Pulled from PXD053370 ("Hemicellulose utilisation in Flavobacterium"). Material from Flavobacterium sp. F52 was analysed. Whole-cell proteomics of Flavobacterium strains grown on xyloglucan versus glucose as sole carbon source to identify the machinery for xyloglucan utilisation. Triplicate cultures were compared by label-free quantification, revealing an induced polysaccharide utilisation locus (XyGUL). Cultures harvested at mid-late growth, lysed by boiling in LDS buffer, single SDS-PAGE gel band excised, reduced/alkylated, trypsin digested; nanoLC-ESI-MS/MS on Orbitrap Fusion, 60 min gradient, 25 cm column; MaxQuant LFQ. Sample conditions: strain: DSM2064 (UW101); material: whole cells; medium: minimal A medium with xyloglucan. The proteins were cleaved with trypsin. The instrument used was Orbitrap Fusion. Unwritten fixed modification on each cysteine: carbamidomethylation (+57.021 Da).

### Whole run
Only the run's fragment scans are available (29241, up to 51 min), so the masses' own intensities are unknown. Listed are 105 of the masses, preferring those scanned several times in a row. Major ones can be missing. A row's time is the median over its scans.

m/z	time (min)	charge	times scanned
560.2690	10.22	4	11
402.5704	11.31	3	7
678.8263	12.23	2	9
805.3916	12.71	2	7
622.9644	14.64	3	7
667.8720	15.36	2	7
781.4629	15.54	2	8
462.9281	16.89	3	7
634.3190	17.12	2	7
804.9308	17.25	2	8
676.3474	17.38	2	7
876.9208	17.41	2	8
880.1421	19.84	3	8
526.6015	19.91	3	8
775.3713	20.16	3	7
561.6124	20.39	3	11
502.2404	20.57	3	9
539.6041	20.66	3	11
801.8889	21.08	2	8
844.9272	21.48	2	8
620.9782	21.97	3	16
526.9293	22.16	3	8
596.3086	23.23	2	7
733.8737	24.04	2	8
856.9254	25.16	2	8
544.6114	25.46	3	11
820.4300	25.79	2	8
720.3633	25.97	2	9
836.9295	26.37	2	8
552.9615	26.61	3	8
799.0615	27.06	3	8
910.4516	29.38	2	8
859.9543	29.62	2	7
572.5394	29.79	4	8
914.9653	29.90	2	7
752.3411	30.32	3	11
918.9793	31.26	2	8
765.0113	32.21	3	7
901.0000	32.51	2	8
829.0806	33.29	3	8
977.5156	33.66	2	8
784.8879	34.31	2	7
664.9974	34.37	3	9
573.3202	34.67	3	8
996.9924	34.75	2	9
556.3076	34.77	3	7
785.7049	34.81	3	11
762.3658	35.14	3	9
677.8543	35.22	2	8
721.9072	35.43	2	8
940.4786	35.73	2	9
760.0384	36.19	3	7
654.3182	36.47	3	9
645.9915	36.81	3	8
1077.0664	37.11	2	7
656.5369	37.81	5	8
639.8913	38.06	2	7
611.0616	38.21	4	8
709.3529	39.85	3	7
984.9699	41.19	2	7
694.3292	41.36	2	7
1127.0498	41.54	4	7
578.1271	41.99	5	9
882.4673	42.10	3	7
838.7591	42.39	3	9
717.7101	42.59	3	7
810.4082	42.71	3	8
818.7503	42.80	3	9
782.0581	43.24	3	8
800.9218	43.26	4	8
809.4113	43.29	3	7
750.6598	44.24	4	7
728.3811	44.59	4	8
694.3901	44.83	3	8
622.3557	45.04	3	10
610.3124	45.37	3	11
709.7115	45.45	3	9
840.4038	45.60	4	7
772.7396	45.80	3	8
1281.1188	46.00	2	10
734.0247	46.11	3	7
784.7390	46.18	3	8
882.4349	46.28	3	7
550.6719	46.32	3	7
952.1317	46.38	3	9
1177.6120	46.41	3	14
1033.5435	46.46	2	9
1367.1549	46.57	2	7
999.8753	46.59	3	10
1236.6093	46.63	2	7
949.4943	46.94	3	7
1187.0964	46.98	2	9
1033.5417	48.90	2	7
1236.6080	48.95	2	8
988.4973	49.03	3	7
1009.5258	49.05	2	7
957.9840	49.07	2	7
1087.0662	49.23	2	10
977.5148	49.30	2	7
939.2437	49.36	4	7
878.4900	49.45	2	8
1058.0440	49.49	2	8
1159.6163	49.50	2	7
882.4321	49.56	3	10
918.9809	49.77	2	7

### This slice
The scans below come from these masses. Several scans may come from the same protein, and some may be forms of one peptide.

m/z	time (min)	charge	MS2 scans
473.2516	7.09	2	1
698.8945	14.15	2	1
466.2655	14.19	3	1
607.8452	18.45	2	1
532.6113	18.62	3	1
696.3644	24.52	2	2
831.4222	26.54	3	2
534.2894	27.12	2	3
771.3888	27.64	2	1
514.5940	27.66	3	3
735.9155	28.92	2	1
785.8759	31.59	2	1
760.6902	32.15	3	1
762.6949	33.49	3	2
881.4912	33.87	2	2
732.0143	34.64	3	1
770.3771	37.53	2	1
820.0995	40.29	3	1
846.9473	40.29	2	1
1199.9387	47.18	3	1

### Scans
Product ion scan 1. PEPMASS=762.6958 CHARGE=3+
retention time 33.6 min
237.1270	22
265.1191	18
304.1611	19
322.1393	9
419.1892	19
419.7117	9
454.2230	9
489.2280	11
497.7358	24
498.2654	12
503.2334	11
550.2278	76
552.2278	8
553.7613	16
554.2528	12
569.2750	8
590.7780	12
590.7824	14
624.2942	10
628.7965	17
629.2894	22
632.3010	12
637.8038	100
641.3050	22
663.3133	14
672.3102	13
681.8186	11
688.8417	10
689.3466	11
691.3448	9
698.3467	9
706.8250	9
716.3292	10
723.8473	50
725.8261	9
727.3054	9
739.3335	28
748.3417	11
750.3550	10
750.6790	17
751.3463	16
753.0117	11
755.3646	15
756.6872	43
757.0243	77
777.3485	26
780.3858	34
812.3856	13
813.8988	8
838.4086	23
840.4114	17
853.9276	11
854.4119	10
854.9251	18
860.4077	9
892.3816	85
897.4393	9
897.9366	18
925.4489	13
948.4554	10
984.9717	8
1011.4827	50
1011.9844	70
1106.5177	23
Peak assignments:
y13++ 723.8473
y14++ 780.3858
y15++ 853.9276
y16++ 897.4393
y19++ 1011.4827
b2+ 265.1191
b3+ 322.1393
b7+ 727.3054
precursor-H2O+++ 756.6872
precursor-NH3+++ 757.0243
y16++ isotope 897.9366
y19++ isotope 1011.9844
Candidates:
- TYGGNSFIGTSNVHFAMVNNR: 0.90

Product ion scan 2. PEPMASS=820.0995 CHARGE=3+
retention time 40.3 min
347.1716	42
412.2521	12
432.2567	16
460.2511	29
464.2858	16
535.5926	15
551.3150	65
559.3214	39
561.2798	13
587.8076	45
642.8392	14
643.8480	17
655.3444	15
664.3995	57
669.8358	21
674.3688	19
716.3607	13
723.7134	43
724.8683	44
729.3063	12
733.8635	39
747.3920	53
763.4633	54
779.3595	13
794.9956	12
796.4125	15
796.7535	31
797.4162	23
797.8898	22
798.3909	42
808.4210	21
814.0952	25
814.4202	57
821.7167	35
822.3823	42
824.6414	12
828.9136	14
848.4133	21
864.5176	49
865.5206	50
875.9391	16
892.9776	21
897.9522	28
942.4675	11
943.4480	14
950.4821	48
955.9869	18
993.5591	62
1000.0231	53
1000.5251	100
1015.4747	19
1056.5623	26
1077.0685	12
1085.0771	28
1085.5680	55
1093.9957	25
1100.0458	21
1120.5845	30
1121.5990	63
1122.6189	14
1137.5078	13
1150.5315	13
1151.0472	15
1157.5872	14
Peak assignments:
y4+ 464.2858
y5+ 551.3150
y6+ 664.3995
y7+ 763.4633
y8+ 864.5176
y9+ 993.5591
y10+ 1121.5990
y11++ 642.8392
y14++ 828.9136
y15++ 892.9776
y16++ 950.4821
y17++ 1000.0231
y18++ 1056.5623
y19++ 1085.0771
y19+++ 723.7134
y20++ 1120.5845
y20+++ 747.3920
b4+ 347.1716
b5+ 460.2511
b6+ 559.3214
b11++ 587.8076
b14++ 797.8898
b15++ 848.4133
b16++ 897.9522
b20++ 1100.0458
b11-NH3+ 1157.5872
b13-NH3++ 724.8683
a5+ 432.2567
precursor-H2O+++ 814.0952
precursor-NH3+++ 814.4202
b14++ isotope 798.3909
y8+ isotope 865.5206
y17++ isotope 1000.5251
Candidates:
- AFAGLVDKEKDYQETVISGFLK: 0.99
Source protein: N-succinylornithine carbamoyltransferase (argF', A0A444W015, Flavobacterium anhuiense)

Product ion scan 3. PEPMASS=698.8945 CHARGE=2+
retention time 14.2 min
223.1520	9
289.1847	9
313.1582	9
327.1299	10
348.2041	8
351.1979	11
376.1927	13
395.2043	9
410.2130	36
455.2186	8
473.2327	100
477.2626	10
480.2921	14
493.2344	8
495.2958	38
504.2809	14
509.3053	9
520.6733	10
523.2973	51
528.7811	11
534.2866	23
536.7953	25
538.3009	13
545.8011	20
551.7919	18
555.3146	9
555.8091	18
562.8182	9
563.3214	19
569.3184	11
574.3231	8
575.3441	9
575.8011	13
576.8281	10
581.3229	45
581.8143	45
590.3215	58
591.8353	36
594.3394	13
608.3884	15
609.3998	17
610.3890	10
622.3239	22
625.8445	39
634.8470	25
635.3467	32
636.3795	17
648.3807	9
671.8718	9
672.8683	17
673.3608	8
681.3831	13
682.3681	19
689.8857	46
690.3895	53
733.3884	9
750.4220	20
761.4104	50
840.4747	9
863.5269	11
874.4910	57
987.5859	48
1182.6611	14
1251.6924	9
Peak assignments:
y3+ 289.1847
y5+ 477.2626
y6+ 534.2866
y8+ 761.4104
y9+ 874.4910
y10+ 987.5859
y11++ 562.8182
y13++ 634.8470
b4+ 410.2130
b5+ 523.2973
b6+ 636.3795
b7+ 750.4220
b10++ 504.2809
b12++ 590.3215
b13++ 625.8445
b7-NH3+ 733.3884
b11-H2O++ 545.8011
b12-H2O++ 581.3229
b12-NH3++ 581.8143
a6+ 608.3884
precursor-H2O++ 689.8857
precursor-NH3++ 690.3895
internal SGHI 395.2043
y13++ isotope 635.3467
Candidates:
- KSGHIINIGSTAAK: 0.99

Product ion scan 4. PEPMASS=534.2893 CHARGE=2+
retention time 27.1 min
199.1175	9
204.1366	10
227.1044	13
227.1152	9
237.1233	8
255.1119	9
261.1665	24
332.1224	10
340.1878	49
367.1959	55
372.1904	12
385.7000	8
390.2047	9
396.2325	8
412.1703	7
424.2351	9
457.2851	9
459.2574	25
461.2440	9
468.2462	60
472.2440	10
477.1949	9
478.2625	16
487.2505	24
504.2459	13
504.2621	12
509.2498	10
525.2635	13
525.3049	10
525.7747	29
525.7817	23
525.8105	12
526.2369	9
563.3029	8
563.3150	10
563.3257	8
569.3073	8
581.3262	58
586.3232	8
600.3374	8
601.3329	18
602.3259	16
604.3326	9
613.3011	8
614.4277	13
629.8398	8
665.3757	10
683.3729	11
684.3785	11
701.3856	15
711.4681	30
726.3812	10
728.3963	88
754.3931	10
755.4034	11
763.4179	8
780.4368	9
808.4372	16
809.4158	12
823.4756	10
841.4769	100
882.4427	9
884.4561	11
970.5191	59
Peak assignments:
y2+ 204.1366
y3+ 367.1959
y4+ 468.2462
y5+ 581.3262
y6+ 728.3963
y7+ 841.4769
y8+ 970.5191
b2+ 227.1044
b3+ 340.1878
b4+ 487.2505
b5+ 600.3374
b6+ 701.3856
y5-H2O+ 563.3150
y7-H2O+ 823.4756
b6-H2O+ 683.3729
a4+ 459.2574
precursor-NH3++ 525.7817
internal ELF-H2O 372.1904
internal ELF 390.2047
Candidates:
- PELFLTYGK: 0.99

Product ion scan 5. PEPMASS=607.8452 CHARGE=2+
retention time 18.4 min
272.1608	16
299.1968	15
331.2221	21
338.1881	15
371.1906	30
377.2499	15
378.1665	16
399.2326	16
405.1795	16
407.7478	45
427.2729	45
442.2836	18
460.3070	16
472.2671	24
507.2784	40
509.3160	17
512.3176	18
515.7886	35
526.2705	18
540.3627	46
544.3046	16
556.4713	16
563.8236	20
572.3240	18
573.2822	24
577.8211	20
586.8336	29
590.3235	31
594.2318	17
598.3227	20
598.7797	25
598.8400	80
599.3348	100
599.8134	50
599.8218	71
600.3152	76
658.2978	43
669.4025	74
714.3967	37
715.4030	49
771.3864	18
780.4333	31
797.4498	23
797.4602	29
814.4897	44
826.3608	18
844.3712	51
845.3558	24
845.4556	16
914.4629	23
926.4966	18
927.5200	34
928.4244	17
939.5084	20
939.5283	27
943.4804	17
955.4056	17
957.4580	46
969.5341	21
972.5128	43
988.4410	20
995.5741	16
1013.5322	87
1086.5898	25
Peak assignments:
y2+ 331.2221
y6+ 814.4897
y6++ 407.7478
y7++ 472.2671
y8++ 515.7886
y9++ 572.3240
b3+ 272.1608
b6+ 658.2978
b7+ 771.3864
y3-NH3+ 427.2729
y4-NH3+ 540.3627
y5-NH3+ 669.4025
y6-NH3+ 797.4602
y6-NH3++ 399.2326
y7-NH3+ 926.4966
y8-NH3+ 1013.5322
y8-NH3++ 507.2784
y9-NH3++ 563.8236
precursor-H2O++ 598.8400
precursor-NH3++ 599.3348
internal QEI 371.1906
internal EIIR 512.3176
Candidates:
- ALSEQEIIRR: 0.99
Source protein: Lysine--tRNA ligase (lysS, A0A444W0X9, Flavobacterium anhuiense)

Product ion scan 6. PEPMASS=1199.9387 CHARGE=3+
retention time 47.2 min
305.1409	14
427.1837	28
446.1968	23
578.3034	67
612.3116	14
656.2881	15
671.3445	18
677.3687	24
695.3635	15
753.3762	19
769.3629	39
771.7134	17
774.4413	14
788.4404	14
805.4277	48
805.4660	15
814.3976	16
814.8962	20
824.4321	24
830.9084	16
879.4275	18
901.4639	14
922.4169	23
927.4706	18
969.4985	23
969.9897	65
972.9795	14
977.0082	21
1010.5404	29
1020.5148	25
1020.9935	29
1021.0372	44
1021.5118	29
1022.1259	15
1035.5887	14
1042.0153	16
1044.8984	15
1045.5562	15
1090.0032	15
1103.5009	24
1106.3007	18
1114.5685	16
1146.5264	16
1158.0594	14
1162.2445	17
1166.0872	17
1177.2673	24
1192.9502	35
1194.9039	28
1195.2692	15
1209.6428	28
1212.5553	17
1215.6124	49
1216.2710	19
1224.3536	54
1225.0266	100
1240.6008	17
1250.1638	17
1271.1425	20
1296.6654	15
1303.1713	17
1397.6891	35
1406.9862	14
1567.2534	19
Peak assignments:
y5+ 578.3034
y6+ 677.3687
y8+ 805.4277
y16++ 814.3976
y19++ 969.9897
y20++ 1020.5148
y24++ 1215.6124
b6+ 656.2881
b7+ 769.3629
y12-NH3+ 1240.6008
b4-H2O+ 427.1837
y16++ isotope 814.8962
Candidates:
- DESLPNLSAQLTAAFTPTLGAQNAAFYGAVFGQAR: 0.90

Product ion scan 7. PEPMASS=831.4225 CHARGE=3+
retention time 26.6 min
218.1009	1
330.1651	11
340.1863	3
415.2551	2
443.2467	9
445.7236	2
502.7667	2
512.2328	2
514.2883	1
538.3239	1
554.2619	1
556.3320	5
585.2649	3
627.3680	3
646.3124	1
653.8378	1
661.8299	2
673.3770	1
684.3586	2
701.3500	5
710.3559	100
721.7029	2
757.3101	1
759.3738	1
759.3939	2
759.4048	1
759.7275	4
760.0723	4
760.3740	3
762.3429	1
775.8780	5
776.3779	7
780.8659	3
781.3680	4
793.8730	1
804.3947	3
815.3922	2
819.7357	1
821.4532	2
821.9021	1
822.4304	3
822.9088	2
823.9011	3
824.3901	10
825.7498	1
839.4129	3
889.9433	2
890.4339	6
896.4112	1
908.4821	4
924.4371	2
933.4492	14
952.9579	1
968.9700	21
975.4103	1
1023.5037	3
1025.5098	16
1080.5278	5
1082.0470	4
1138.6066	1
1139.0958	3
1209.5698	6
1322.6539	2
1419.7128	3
Peak assignments:
y6+ 762.3429
y7+ 890.4339
y7++ 445.7236
y13++ 760.3740
y15++ 839.4129
y16++ 889.9433
y17++ 933.4492
y18++ 968.9700
y19++ 1025.5098
y20++ 1082.0470
y20+++ 721.7029
y21++ 1138.6066
y21+++ 759.3939
b3+ 330.1651
b4+ 443.2467
b5+ 556.3320
b6+ 627.3680
y17-H2O++ 924.4371
b5-H2O+ 538.3239
a4+ 415.2551
precursor-NH3+++ 825.7498
y21+++ isotope 759.7275
Candidates:
- SELLLASTASGSKEDLKEDEEIK: 0.90

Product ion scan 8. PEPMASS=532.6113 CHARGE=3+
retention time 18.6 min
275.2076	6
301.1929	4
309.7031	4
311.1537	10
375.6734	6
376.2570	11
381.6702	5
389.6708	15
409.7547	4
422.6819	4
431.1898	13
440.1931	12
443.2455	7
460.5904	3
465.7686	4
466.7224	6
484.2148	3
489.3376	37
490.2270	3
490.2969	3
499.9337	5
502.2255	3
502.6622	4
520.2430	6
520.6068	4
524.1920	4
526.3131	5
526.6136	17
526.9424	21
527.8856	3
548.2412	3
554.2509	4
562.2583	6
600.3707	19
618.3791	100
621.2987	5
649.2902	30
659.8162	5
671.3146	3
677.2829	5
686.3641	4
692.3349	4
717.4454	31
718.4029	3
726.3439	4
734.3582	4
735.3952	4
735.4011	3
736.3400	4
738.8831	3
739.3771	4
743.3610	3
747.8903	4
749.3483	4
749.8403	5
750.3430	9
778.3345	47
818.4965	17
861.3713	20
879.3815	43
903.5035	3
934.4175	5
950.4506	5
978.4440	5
Peak assignments:
y2+ 275.2076
y3+ 376.2570
y4+ 489.3376
y5+ 618.3791
y6+ 717.4454
y7+ 818.4965
y7++ 409.7547
y11+++ 460.5904
y12++ 747.8903
b4+ 502.2255
b5+ 649.2902
b6+ 778.3345
b6++ 389.6708
b7+ 879.3815
b7++ 440.1931
b8+ 978.4440
b9++ 554.2509
y5-H2O+ 600.3707
y12-H2O++ 738.8831
y12-NH3++ 739.3771
b4-H2O+ 484.2148
b7-H2O+ 861.3713
b7-H2O++ 431.1898
a5+ 621.2987
a6+ 750.3430
a8+ 950.4506
precursor-H2O+++ 526.6136
precursor-NH3+++ 526.9424
internal TVEL 443.2455
internal DREF 548.2412
internal REFE 562.2583
Candidates:
- TDREFETVELTKK: 0.99

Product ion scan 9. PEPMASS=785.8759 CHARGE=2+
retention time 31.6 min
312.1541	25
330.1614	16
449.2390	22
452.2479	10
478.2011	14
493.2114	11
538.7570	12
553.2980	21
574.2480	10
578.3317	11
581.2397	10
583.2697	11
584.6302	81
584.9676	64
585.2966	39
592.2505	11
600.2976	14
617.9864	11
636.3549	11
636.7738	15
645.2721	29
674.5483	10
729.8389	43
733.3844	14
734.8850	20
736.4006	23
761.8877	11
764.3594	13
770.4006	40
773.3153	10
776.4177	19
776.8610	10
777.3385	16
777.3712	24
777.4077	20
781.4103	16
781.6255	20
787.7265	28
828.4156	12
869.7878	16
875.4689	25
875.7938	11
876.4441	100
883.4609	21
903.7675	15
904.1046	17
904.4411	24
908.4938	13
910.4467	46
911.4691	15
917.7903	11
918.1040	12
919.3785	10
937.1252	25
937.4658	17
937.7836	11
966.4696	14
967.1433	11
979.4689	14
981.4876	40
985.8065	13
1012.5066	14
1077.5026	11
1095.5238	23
Peak assignments:
y5+ 578.3317
y7+ 736.4006
y8+ 883.4609
y9+ 1012.5066
b3+ 330.1614
b3-H2O+ 312.1541
b8-NH3+ 919.3785
precursor-H2O++ 776.8610
precursor-NH3++ 777.3712
Candidates:
- ETVDNEFTGGFINK: 0.90
Likely interfering peptide: ITDFNAEEVTAYAK/2 at m/z 786.38, with y4+ 452.2479, y5+ 553.2980, y7+ 781.4103, y8+ 910.4467, y9+ 981.4876, y10+ 1095.5238

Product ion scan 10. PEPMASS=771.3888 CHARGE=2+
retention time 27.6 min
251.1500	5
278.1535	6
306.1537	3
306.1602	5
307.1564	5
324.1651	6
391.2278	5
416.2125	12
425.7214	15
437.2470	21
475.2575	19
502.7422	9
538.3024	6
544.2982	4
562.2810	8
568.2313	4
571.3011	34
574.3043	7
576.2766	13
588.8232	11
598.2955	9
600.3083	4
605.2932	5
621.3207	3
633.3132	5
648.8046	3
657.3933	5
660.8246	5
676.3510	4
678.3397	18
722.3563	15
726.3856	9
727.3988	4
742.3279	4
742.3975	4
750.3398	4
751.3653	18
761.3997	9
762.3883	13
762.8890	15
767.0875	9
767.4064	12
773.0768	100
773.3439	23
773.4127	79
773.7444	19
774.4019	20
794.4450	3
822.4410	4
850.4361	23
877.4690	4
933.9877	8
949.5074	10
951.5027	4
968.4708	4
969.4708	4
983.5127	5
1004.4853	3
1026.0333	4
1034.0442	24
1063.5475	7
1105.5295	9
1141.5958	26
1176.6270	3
Peak assignments:
y2+ 278.1535
y4+ 538.3024
y8+ 968.4708
y9+ 1105.5295
y11++ 678.3397
b3+ 324.1651
b4+ 437.2470
b5+ 574.3043
b9+ 1004.4853
b9++ 502.7422
b10++ 576.2766
b3-H2O+ 306.1537
b7-H2O+ 742.3975
precursor-H2O++ 762.3883
precursor-H2O++ isotope 762.8890
y8+ isotope 969.4708
Candidates:
- VSHIHSVEDFIMK: 0.99
Source protein: Formyltetrahydrofolate deformylase (purU, A0A444VYK2, Flavobacterium anhuiense)

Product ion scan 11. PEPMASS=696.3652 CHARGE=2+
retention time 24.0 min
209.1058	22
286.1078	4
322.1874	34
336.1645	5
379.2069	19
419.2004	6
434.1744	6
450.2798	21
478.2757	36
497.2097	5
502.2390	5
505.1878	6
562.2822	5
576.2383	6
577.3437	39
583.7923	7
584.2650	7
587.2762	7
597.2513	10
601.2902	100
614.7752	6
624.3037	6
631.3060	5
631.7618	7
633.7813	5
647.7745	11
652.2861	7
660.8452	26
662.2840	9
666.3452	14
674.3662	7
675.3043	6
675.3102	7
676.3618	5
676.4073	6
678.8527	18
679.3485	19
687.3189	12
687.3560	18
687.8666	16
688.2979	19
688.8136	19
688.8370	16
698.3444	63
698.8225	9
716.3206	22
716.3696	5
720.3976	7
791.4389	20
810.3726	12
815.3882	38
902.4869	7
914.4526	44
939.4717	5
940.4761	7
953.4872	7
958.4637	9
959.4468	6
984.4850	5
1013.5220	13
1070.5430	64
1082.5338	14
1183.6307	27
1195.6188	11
Peak assignments:
y5+ 601.2902
y6+ 716.3206
y7+ 815.3882
y8+ 914.4526
y9+ 1013.5220
y10+ 1070.5430
y11+ 1183.6307
y12++ 660.8452
b2+ 209.1058
b3+ 322.1874
b4+ 379.2069
b5+ 478.2757
b6+ 577.3437
b7+ 676.4073
b8+ 791.4389
y5-NH3+ 584.2650
a5+ 450.2798
precursor-H2O++ 687.3560
Candidates:
- AHLGVVVDPDVDR: 0.99

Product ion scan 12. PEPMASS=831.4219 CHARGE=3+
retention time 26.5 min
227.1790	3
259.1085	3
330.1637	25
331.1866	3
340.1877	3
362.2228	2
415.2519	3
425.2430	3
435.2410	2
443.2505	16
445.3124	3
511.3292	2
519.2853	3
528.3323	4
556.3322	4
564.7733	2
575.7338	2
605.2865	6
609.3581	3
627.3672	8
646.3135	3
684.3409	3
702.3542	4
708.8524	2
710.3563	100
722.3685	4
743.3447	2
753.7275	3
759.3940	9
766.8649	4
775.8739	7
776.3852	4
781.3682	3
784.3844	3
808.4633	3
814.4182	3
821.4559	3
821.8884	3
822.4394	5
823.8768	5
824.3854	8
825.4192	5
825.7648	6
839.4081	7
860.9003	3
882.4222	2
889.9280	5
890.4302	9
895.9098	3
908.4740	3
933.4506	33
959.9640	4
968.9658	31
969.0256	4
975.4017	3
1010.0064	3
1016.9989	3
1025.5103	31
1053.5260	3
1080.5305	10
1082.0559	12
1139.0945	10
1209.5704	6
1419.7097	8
Same precursor as scan 7 and at about the same time. Shared peaks include that scan's y7+, y15++, y16++, y17++, y18++, y19++, y20++ and y21+++.
Peak assignments:
y7+ 890.4302
y15++ 839.4081
y16++ 889.9280
y17++ 933.4506
y18++ 968.9658
y19++ 1025.5103
y20++ 1082.0559
y21+++ 759.3940
b3+ 330.1637
b4+ 443.2505
b5+ 556.3322
b6+ 627.3672
y18-H2O++ 959.9640
y19-NH3++ 1016.9989
b4-H2O+ 425.2430
b6-H2O+ 609.3581
a4+ 415.2519
a5+ 528.3323
precursor-H2O+++ 825.4192
Candidates:
- SELLLASTASGSKEDLKEDEEIK: 0.90

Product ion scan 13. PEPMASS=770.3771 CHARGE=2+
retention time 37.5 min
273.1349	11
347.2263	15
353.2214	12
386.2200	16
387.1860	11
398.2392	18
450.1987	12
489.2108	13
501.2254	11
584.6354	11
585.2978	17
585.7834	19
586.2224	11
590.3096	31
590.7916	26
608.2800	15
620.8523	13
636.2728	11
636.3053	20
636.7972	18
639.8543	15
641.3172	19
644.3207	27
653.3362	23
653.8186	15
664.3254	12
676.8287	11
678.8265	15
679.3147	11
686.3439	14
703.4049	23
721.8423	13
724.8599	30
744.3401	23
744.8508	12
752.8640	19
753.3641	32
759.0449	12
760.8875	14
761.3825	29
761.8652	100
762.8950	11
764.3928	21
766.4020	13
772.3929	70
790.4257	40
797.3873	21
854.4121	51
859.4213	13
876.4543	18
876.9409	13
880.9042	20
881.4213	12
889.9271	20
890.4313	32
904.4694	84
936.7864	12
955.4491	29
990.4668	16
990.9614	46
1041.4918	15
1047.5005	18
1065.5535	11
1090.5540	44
Peak assignments:
y3+ 347.2263
y5+ 590.3096
y6+ 703.4049
y7+ 790.4257
y8+ 904.4694
y9+ 1090.5540
y11++ 653.3362
b4+ 450.1987
b5+ 636.2728
y11-H2O++ 644.3207
a5+ 608.2800
precursor-H2O++ 761.3825
precursor-NH3++ 761.8652
internal STNW 489.2108
Candidates:
- FSTNWNSLENSLK: 0.99

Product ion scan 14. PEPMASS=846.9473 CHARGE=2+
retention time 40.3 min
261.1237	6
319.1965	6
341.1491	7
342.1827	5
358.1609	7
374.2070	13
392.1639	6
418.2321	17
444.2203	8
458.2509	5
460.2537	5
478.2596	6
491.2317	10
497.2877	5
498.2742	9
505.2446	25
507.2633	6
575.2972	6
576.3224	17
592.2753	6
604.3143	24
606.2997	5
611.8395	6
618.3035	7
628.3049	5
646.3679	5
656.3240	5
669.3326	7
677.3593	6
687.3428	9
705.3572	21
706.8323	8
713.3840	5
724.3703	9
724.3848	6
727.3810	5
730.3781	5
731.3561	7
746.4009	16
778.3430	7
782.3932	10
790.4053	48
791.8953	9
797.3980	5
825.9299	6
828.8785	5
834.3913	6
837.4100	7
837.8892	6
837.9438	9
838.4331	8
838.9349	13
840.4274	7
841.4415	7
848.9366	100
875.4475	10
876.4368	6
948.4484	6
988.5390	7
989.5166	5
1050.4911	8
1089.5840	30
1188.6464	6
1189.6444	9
Peak assignments:
y4+ 418.2321
y7+ 746.4009
y8+ 875.4475
y9+ 988.5390
y10+ 1089.5840
y11+ 1188.6464
y14++ 790.4053
b3+ 374.2070
b4+ 505.2446
b5+ 604.3143
b6+ 705.3572
b6-H2O+ 687.3428
a5+ 576.3224
precursor-H2O++ 837.9438
precursor-NH3++ 838.4331
internal PYM 392.1639
internal PYMV 491.2317
internal PYMVT 592.2753
precursor-NH3++ isotope 838.9349
y11+ isotope 1189.6444
Candidates:
- LPYMVTLETNLN[Deamidated]GVK: 0.90

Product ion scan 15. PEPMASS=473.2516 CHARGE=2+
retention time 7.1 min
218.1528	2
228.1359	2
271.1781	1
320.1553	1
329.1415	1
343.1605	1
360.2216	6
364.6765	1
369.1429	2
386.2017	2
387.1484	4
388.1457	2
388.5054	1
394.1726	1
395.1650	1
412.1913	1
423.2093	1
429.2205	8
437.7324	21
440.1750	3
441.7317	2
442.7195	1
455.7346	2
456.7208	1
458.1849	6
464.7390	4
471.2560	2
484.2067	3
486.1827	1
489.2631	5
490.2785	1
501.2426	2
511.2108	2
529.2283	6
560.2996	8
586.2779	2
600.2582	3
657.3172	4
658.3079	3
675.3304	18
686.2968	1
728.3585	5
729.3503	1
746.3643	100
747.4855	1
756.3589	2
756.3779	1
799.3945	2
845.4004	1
Peak assignments:
y2+ 218.1528
y4+ 360.2216
y5+ 489.2631
y6+ 560.2996
y7+ 675.3304
y8+ 746.3643
y9++ 437.7324
b3+ 271.1781
b4+ 386.2017
b6+ 586.2779
b7+ 657.3172
b8+ 728.3585
b8++ 364.6765
b9+ 799.3945
y5-H2O+ 471.2560
y7-NH3+ 658.3079
y8-NH3+ 729.3503
y9-NH3++ 429.2205
b7-H2O++ 320.1553
precursor-NH3++ 464.7390
internal AEAA 343.1605
internal ADAE 387.1484
Candidates:
- AKADAEAAAK: 0.99
Source protein: Protein involved in gliding motility SprD (SAMN02927916_0929, A0ABY0LC92, Flavobacterium anhuiense)

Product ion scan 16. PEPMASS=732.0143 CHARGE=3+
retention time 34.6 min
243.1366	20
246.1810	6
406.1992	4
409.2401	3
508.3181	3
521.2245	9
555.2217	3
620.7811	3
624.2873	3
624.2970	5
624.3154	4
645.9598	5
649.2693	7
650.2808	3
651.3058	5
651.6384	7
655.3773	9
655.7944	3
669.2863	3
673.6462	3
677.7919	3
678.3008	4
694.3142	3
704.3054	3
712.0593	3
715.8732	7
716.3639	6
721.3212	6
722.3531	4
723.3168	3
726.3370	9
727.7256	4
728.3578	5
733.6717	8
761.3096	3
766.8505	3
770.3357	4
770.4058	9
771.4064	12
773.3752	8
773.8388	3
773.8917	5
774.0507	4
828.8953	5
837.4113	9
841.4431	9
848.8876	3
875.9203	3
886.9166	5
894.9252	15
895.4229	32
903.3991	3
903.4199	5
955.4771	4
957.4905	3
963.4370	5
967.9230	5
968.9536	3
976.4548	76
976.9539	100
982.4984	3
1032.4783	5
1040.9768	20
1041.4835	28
Peak assignments:
y2+ 246.1810
y3+ 409.2401
y4+ 508.3181
y5+ 655.3773
y6+ 770.4058
y7+ 841.4431
y8+ 955.4771
y12++ 715.8732
y13++ 773.3752
y14++ 837.4113
y15++ 894.9252
y16++ 976.4548
y16+++ 651.3058
y17++ 1040.9768
b2+ 243.1366
b3+ 406.1992
b4+ 521.2245
b8+ 963.4370
b13++ 770.3357
y14-NH3++ 828.8953
y17-NH3++ 1032.4783
b12-NH3++ 704.3054
precursor-NH3+++ 726.3370
y16+++ isotope 651.6384
y16++ isotope 976.9539
y17++ isotope 1041.4835
Candidates:
- IEYDQDKAFENADFVYVK: 0.99
Source protein: N-succinylornithine carbamoyltransferase (argF', A0A444W015, Flavobacterium anhuiense)

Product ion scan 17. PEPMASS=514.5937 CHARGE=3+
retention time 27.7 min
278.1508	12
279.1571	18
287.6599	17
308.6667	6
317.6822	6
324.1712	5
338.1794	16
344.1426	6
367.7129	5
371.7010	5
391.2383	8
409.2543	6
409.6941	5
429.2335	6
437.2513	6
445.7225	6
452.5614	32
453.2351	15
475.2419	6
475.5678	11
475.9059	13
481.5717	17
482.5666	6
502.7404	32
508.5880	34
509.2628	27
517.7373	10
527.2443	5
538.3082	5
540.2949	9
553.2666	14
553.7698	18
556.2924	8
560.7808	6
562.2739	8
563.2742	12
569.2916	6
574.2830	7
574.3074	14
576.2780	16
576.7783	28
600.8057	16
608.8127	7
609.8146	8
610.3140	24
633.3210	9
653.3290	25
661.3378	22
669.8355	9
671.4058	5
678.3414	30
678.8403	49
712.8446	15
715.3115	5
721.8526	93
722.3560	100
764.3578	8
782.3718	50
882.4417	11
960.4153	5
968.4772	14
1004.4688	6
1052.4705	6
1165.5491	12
Same neutral mass as scan 10, at another charge and at about the same time. The peaks in common include scan 10's b5+, b9+, b9++, b10++, y2+, y4+, y8+ and y11++.
Peak assignments:
y2+ 278.1508
y3+ 391.2383
y4+ 538.3082
y5+ 653.3290
y6+ 782.3718
y8+ 968.4772
y9++ 553.2666
y10++ 609.8146
y11++ 678.3414
y11+++ 452.5614
y12++ 721.8526
y12+++ 481.5717
b3+ 324.1712
b4+ 437.2513
b5+ 574.3074
b5++ 287.6599
b6+ 661.3378
b9+ 1004.4688
b9++ 502.7404
b10++ 576.2780
y6-H2O+ 764.3578
y10-H2O++ 600.8057
y11-NH3++ 669.8355
y12-H2O++ 712.8446
b5-H2O+ 556.2924
b7-H2O++ 371.7010
a4+ 409.2543
precursor-H2O+++ 508.5880
internal SHI 338.1794
internal VED 344.1426
internal SHIH 475.2419
y9++ isotope 553.7698
y11++ isotope 678.8403
y12++ isotope 722.3560
Candidates:
- VSHIHSVEDFIMK: 0.99
Source protein: Formyltetrahydrofolate deformylase (purU, A0A444VYK2, Flavobacterium anhuiense)

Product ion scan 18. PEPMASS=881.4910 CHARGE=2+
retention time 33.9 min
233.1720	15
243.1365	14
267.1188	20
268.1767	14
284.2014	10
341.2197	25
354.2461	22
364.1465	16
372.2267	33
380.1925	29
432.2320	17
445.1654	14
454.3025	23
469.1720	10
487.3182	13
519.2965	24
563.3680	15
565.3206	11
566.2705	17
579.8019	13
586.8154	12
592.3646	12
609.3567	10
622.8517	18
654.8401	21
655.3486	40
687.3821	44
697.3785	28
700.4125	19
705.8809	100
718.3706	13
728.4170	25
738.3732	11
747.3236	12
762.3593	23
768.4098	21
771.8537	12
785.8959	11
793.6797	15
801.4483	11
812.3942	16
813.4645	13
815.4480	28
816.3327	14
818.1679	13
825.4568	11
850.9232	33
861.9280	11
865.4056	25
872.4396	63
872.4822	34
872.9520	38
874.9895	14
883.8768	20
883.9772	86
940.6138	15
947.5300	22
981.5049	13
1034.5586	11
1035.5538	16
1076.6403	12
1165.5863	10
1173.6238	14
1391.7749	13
Peak assignments:
y4+ 372.2267
y5+ 519.2965
y7+ 687.3821
y9+ 947.5300
y10+ 1034.5586
y12++ 654.8401
y14++ 768.4098
b3+ 341.2197
b4+ 454.3025
b6+ 728.4170
b7+ 815.4480
precursor-H2O++ 872.4822
Candidates:
- IINIHHSFLPAFPGAK: 0.99
Source protein: Formyltetrahydrofolate deformylase (purU, A0A444VYK2, Flavobacterium anhuiense)

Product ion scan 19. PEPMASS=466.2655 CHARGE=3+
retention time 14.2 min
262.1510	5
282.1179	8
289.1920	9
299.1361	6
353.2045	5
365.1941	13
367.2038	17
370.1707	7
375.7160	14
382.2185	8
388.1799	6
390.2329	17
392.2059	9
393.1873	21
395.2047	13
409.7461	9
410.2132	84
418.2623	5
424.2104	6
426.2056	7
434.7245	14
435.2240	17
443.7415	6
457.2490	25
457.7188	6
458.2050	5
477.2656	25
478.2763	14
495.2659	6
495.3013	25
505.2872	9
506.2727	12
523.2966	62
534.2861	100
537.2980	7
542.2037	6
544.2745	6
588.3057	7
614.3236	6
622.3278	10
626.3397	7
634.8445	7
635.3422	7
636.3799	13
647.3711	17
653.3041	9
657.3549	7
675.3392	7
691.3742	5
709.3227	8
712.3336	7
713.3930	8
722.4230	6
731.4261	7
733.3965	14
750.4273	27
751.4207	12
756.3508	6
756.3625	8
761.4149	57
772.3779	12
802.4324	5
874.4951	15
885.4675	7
The same neutral mass as scan 3, in a different charge state and at about the same time. Recurring here: that scan's b5+, b6+, b7+, y5+, y6+, y8+, y9+ and y13++.
Peak assignments:
y4+ 390.2329
y5+ 477.2656
y6+ 534.2861
y7+ 647.3711
y8+ 761.4149
y9+ 874.4951
y13++ 634.8445
b4+ 410.2132
b5+ 523.2966
b5++ 262.1510
b6+ 636.3799
b7+ 750.4273
b7++ 375.7160
y13-NH3++ 626.3397
b4-H2O+ 392.2059
b4-NH3+ 393.1873
b5-H2O+ 505.2872
b5-NH3+ 506.2727
b7-NH3+ 733.3965
b7-NH3++ 367.2038
a4+ 382.2185
a5+ 495.3013
a7+ 722.4230
internal SGH 282.1179
internal SGHI 395.2047
internal HIIN 478.2763
y13++ isotope 635.3422
Candidates:
- KSGHIINIGSTAAK: 0.99

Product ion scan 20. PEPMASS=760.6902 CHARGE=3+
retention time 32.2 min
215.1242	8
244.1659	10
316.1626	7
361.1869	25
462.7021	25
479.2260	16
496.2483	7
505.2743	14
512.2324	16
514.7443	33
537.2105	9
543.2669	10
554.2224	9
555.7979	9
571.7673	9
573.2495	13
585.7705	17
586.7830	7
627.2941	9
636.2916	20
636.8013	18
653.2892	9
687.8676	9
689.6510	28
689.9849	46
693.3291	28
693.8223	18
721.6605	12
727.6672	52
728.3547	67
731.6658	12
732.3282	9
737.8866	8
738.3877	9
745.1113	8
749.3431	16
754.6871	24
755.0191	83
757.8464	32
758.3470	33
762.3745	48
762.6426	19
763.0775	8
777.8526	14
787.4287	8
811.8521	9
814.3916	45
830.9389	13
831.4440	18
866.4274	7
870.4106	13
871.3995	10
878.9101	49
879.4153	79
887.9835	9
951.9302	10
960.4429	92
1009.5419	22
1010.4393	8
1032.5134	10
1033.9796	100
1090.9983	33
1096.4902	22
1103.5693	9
Peak assignments:
y2+ 244.1659
y6+ 728.3547
y8++ 514.7443
y11++ 693.3291
y12++ 757.8464
y13++ 814.3916
y14++ 878.9101
y15++ 960.4429
y16++ 1033.9796
y16+++ 689.6510
y17++ 1090.9983
y17+++ 727.6672
b3+ 361.1869
b5+ 653.2892
y10-H2O++ 627.2941
y15-NH3++ 951.9302
b6-NH3+ 749.3431
b13-NH3++ 811.8521
b16-NH3++ 1010.4393
precursor-H2O+++ 754.6871
precursor-NH3+++ 755.0191
internal NFYE 554.2224
y16+++ isotope 689.9849
y12++ isotope 758.3470
y14++ isotope 879.4153
Candidates:
- VNFYEIENKDYHSFYSPK: 0.99

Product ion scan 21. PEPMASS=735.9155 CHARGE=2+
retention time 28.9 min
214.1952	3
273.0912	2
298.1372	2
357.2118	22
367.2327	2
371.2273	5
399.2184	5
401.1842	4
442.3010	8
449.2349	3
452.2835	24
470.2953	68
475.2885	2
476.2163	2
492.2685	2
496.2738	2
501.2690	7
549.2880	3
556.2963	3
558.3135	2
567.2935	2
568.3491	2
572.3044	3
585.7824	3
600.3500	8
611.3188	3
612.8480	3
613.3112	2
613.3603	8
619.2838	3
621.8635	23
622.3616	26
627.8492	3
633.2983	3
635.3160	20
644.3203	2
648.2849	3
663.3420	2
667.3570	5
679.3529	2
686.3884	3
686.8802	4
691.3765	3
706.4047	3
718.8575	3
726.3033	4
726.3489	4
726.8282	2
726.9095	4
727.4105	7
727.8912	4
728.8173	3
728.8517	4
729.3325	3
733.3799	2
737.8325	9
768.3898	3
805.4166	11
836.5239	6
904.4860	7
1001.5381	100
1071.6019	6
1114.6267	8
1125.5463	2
Peak assignments:
y4+ 449.2349
y5+ 635.3160
y7+ 805.4166
y8+ 904.4860
y9+ 1001.5381
y9++ 501.2690
y10+ 1114.6267
y11++ 621.8635
y12++ 686.3884
b3+ 357.2118
b4+ 470.2953
b8+ 836.5239
y9-H2O++ 492.2685
b4-H2O+ 452.2835
a4+ 442.3010
precursor-H2O++ 726.9095
precursor-NH3++ 727.4105
internal PVAV 367.2327
internal EKL 371.2273
internal PVAVWN 667.3570
y11++ isotope 622.3616
Candidates:
- VEKLPVAVWNTSK: 0.99

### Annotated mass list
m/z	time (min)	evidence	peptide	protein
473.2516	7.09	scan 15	AKADAEAAAK	Protein involved in gliding motility SprD (A0ABY0LC92)
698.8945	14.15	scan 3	KSGHIINIGSTAAK	-
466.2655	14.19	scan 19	KSGHIINIGSTAAK	-
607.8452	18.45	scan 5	ALSEQEIIRR	lysS
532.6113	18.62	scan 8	TDREFETVELTKK	-
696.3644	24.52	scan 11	AHLGVVVDPDVDR	-
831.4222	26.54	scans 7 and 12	SELLLASTASGSKEDLKEDEEIK	-
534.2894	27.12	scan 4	PELFLTYGK	-
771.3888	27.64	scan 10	VSHIHSVEDFIMK	purU
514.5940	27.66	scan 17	VSHIHSVEDFIMK	purU
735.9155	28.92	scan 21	VEKLPVAVWNTSK	-
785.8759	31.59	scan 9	ETVDNEFTGGFINK	-
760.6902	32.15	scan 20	VNFYEIENKDYHSFYSPK	-
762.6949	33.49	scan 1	TYGGNSFIGTSNVHFAMVNNR	-
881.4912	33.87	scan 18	IINIHHSFLPAFPGAK	purU
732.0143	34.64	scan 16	IEYDQDKAFENADFVYVK	argF'
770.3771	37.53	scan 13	FSTNWNSLENSLK	-
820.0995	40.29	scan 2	AFAGLVDKEKDYQETVISGFLK	argF'
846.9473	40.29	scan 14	LPYMVTLETNLN[Deamidated]GVK	-
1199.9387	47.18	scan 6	DESLPNLSAQLTAAFTPTLGAQNAAFYGAVFGQAR	-

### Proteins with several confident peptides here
- Scans 2 and 16: 2 peptides of N-succinylornithine carbamoyltransferase (argF', A0A444W015, Flavobacterium anhuiense). These scans cover residues 110-131 and 221-238 of its 317 residues.
- Scans 10, 17 and 18: 2 peptides of Formyltetrahydrofolate deformylase (purU, A0A444VYK2, Flavobacterium anhuiense). These scans cover residues 188-203 and 240-252 of its 284 residues.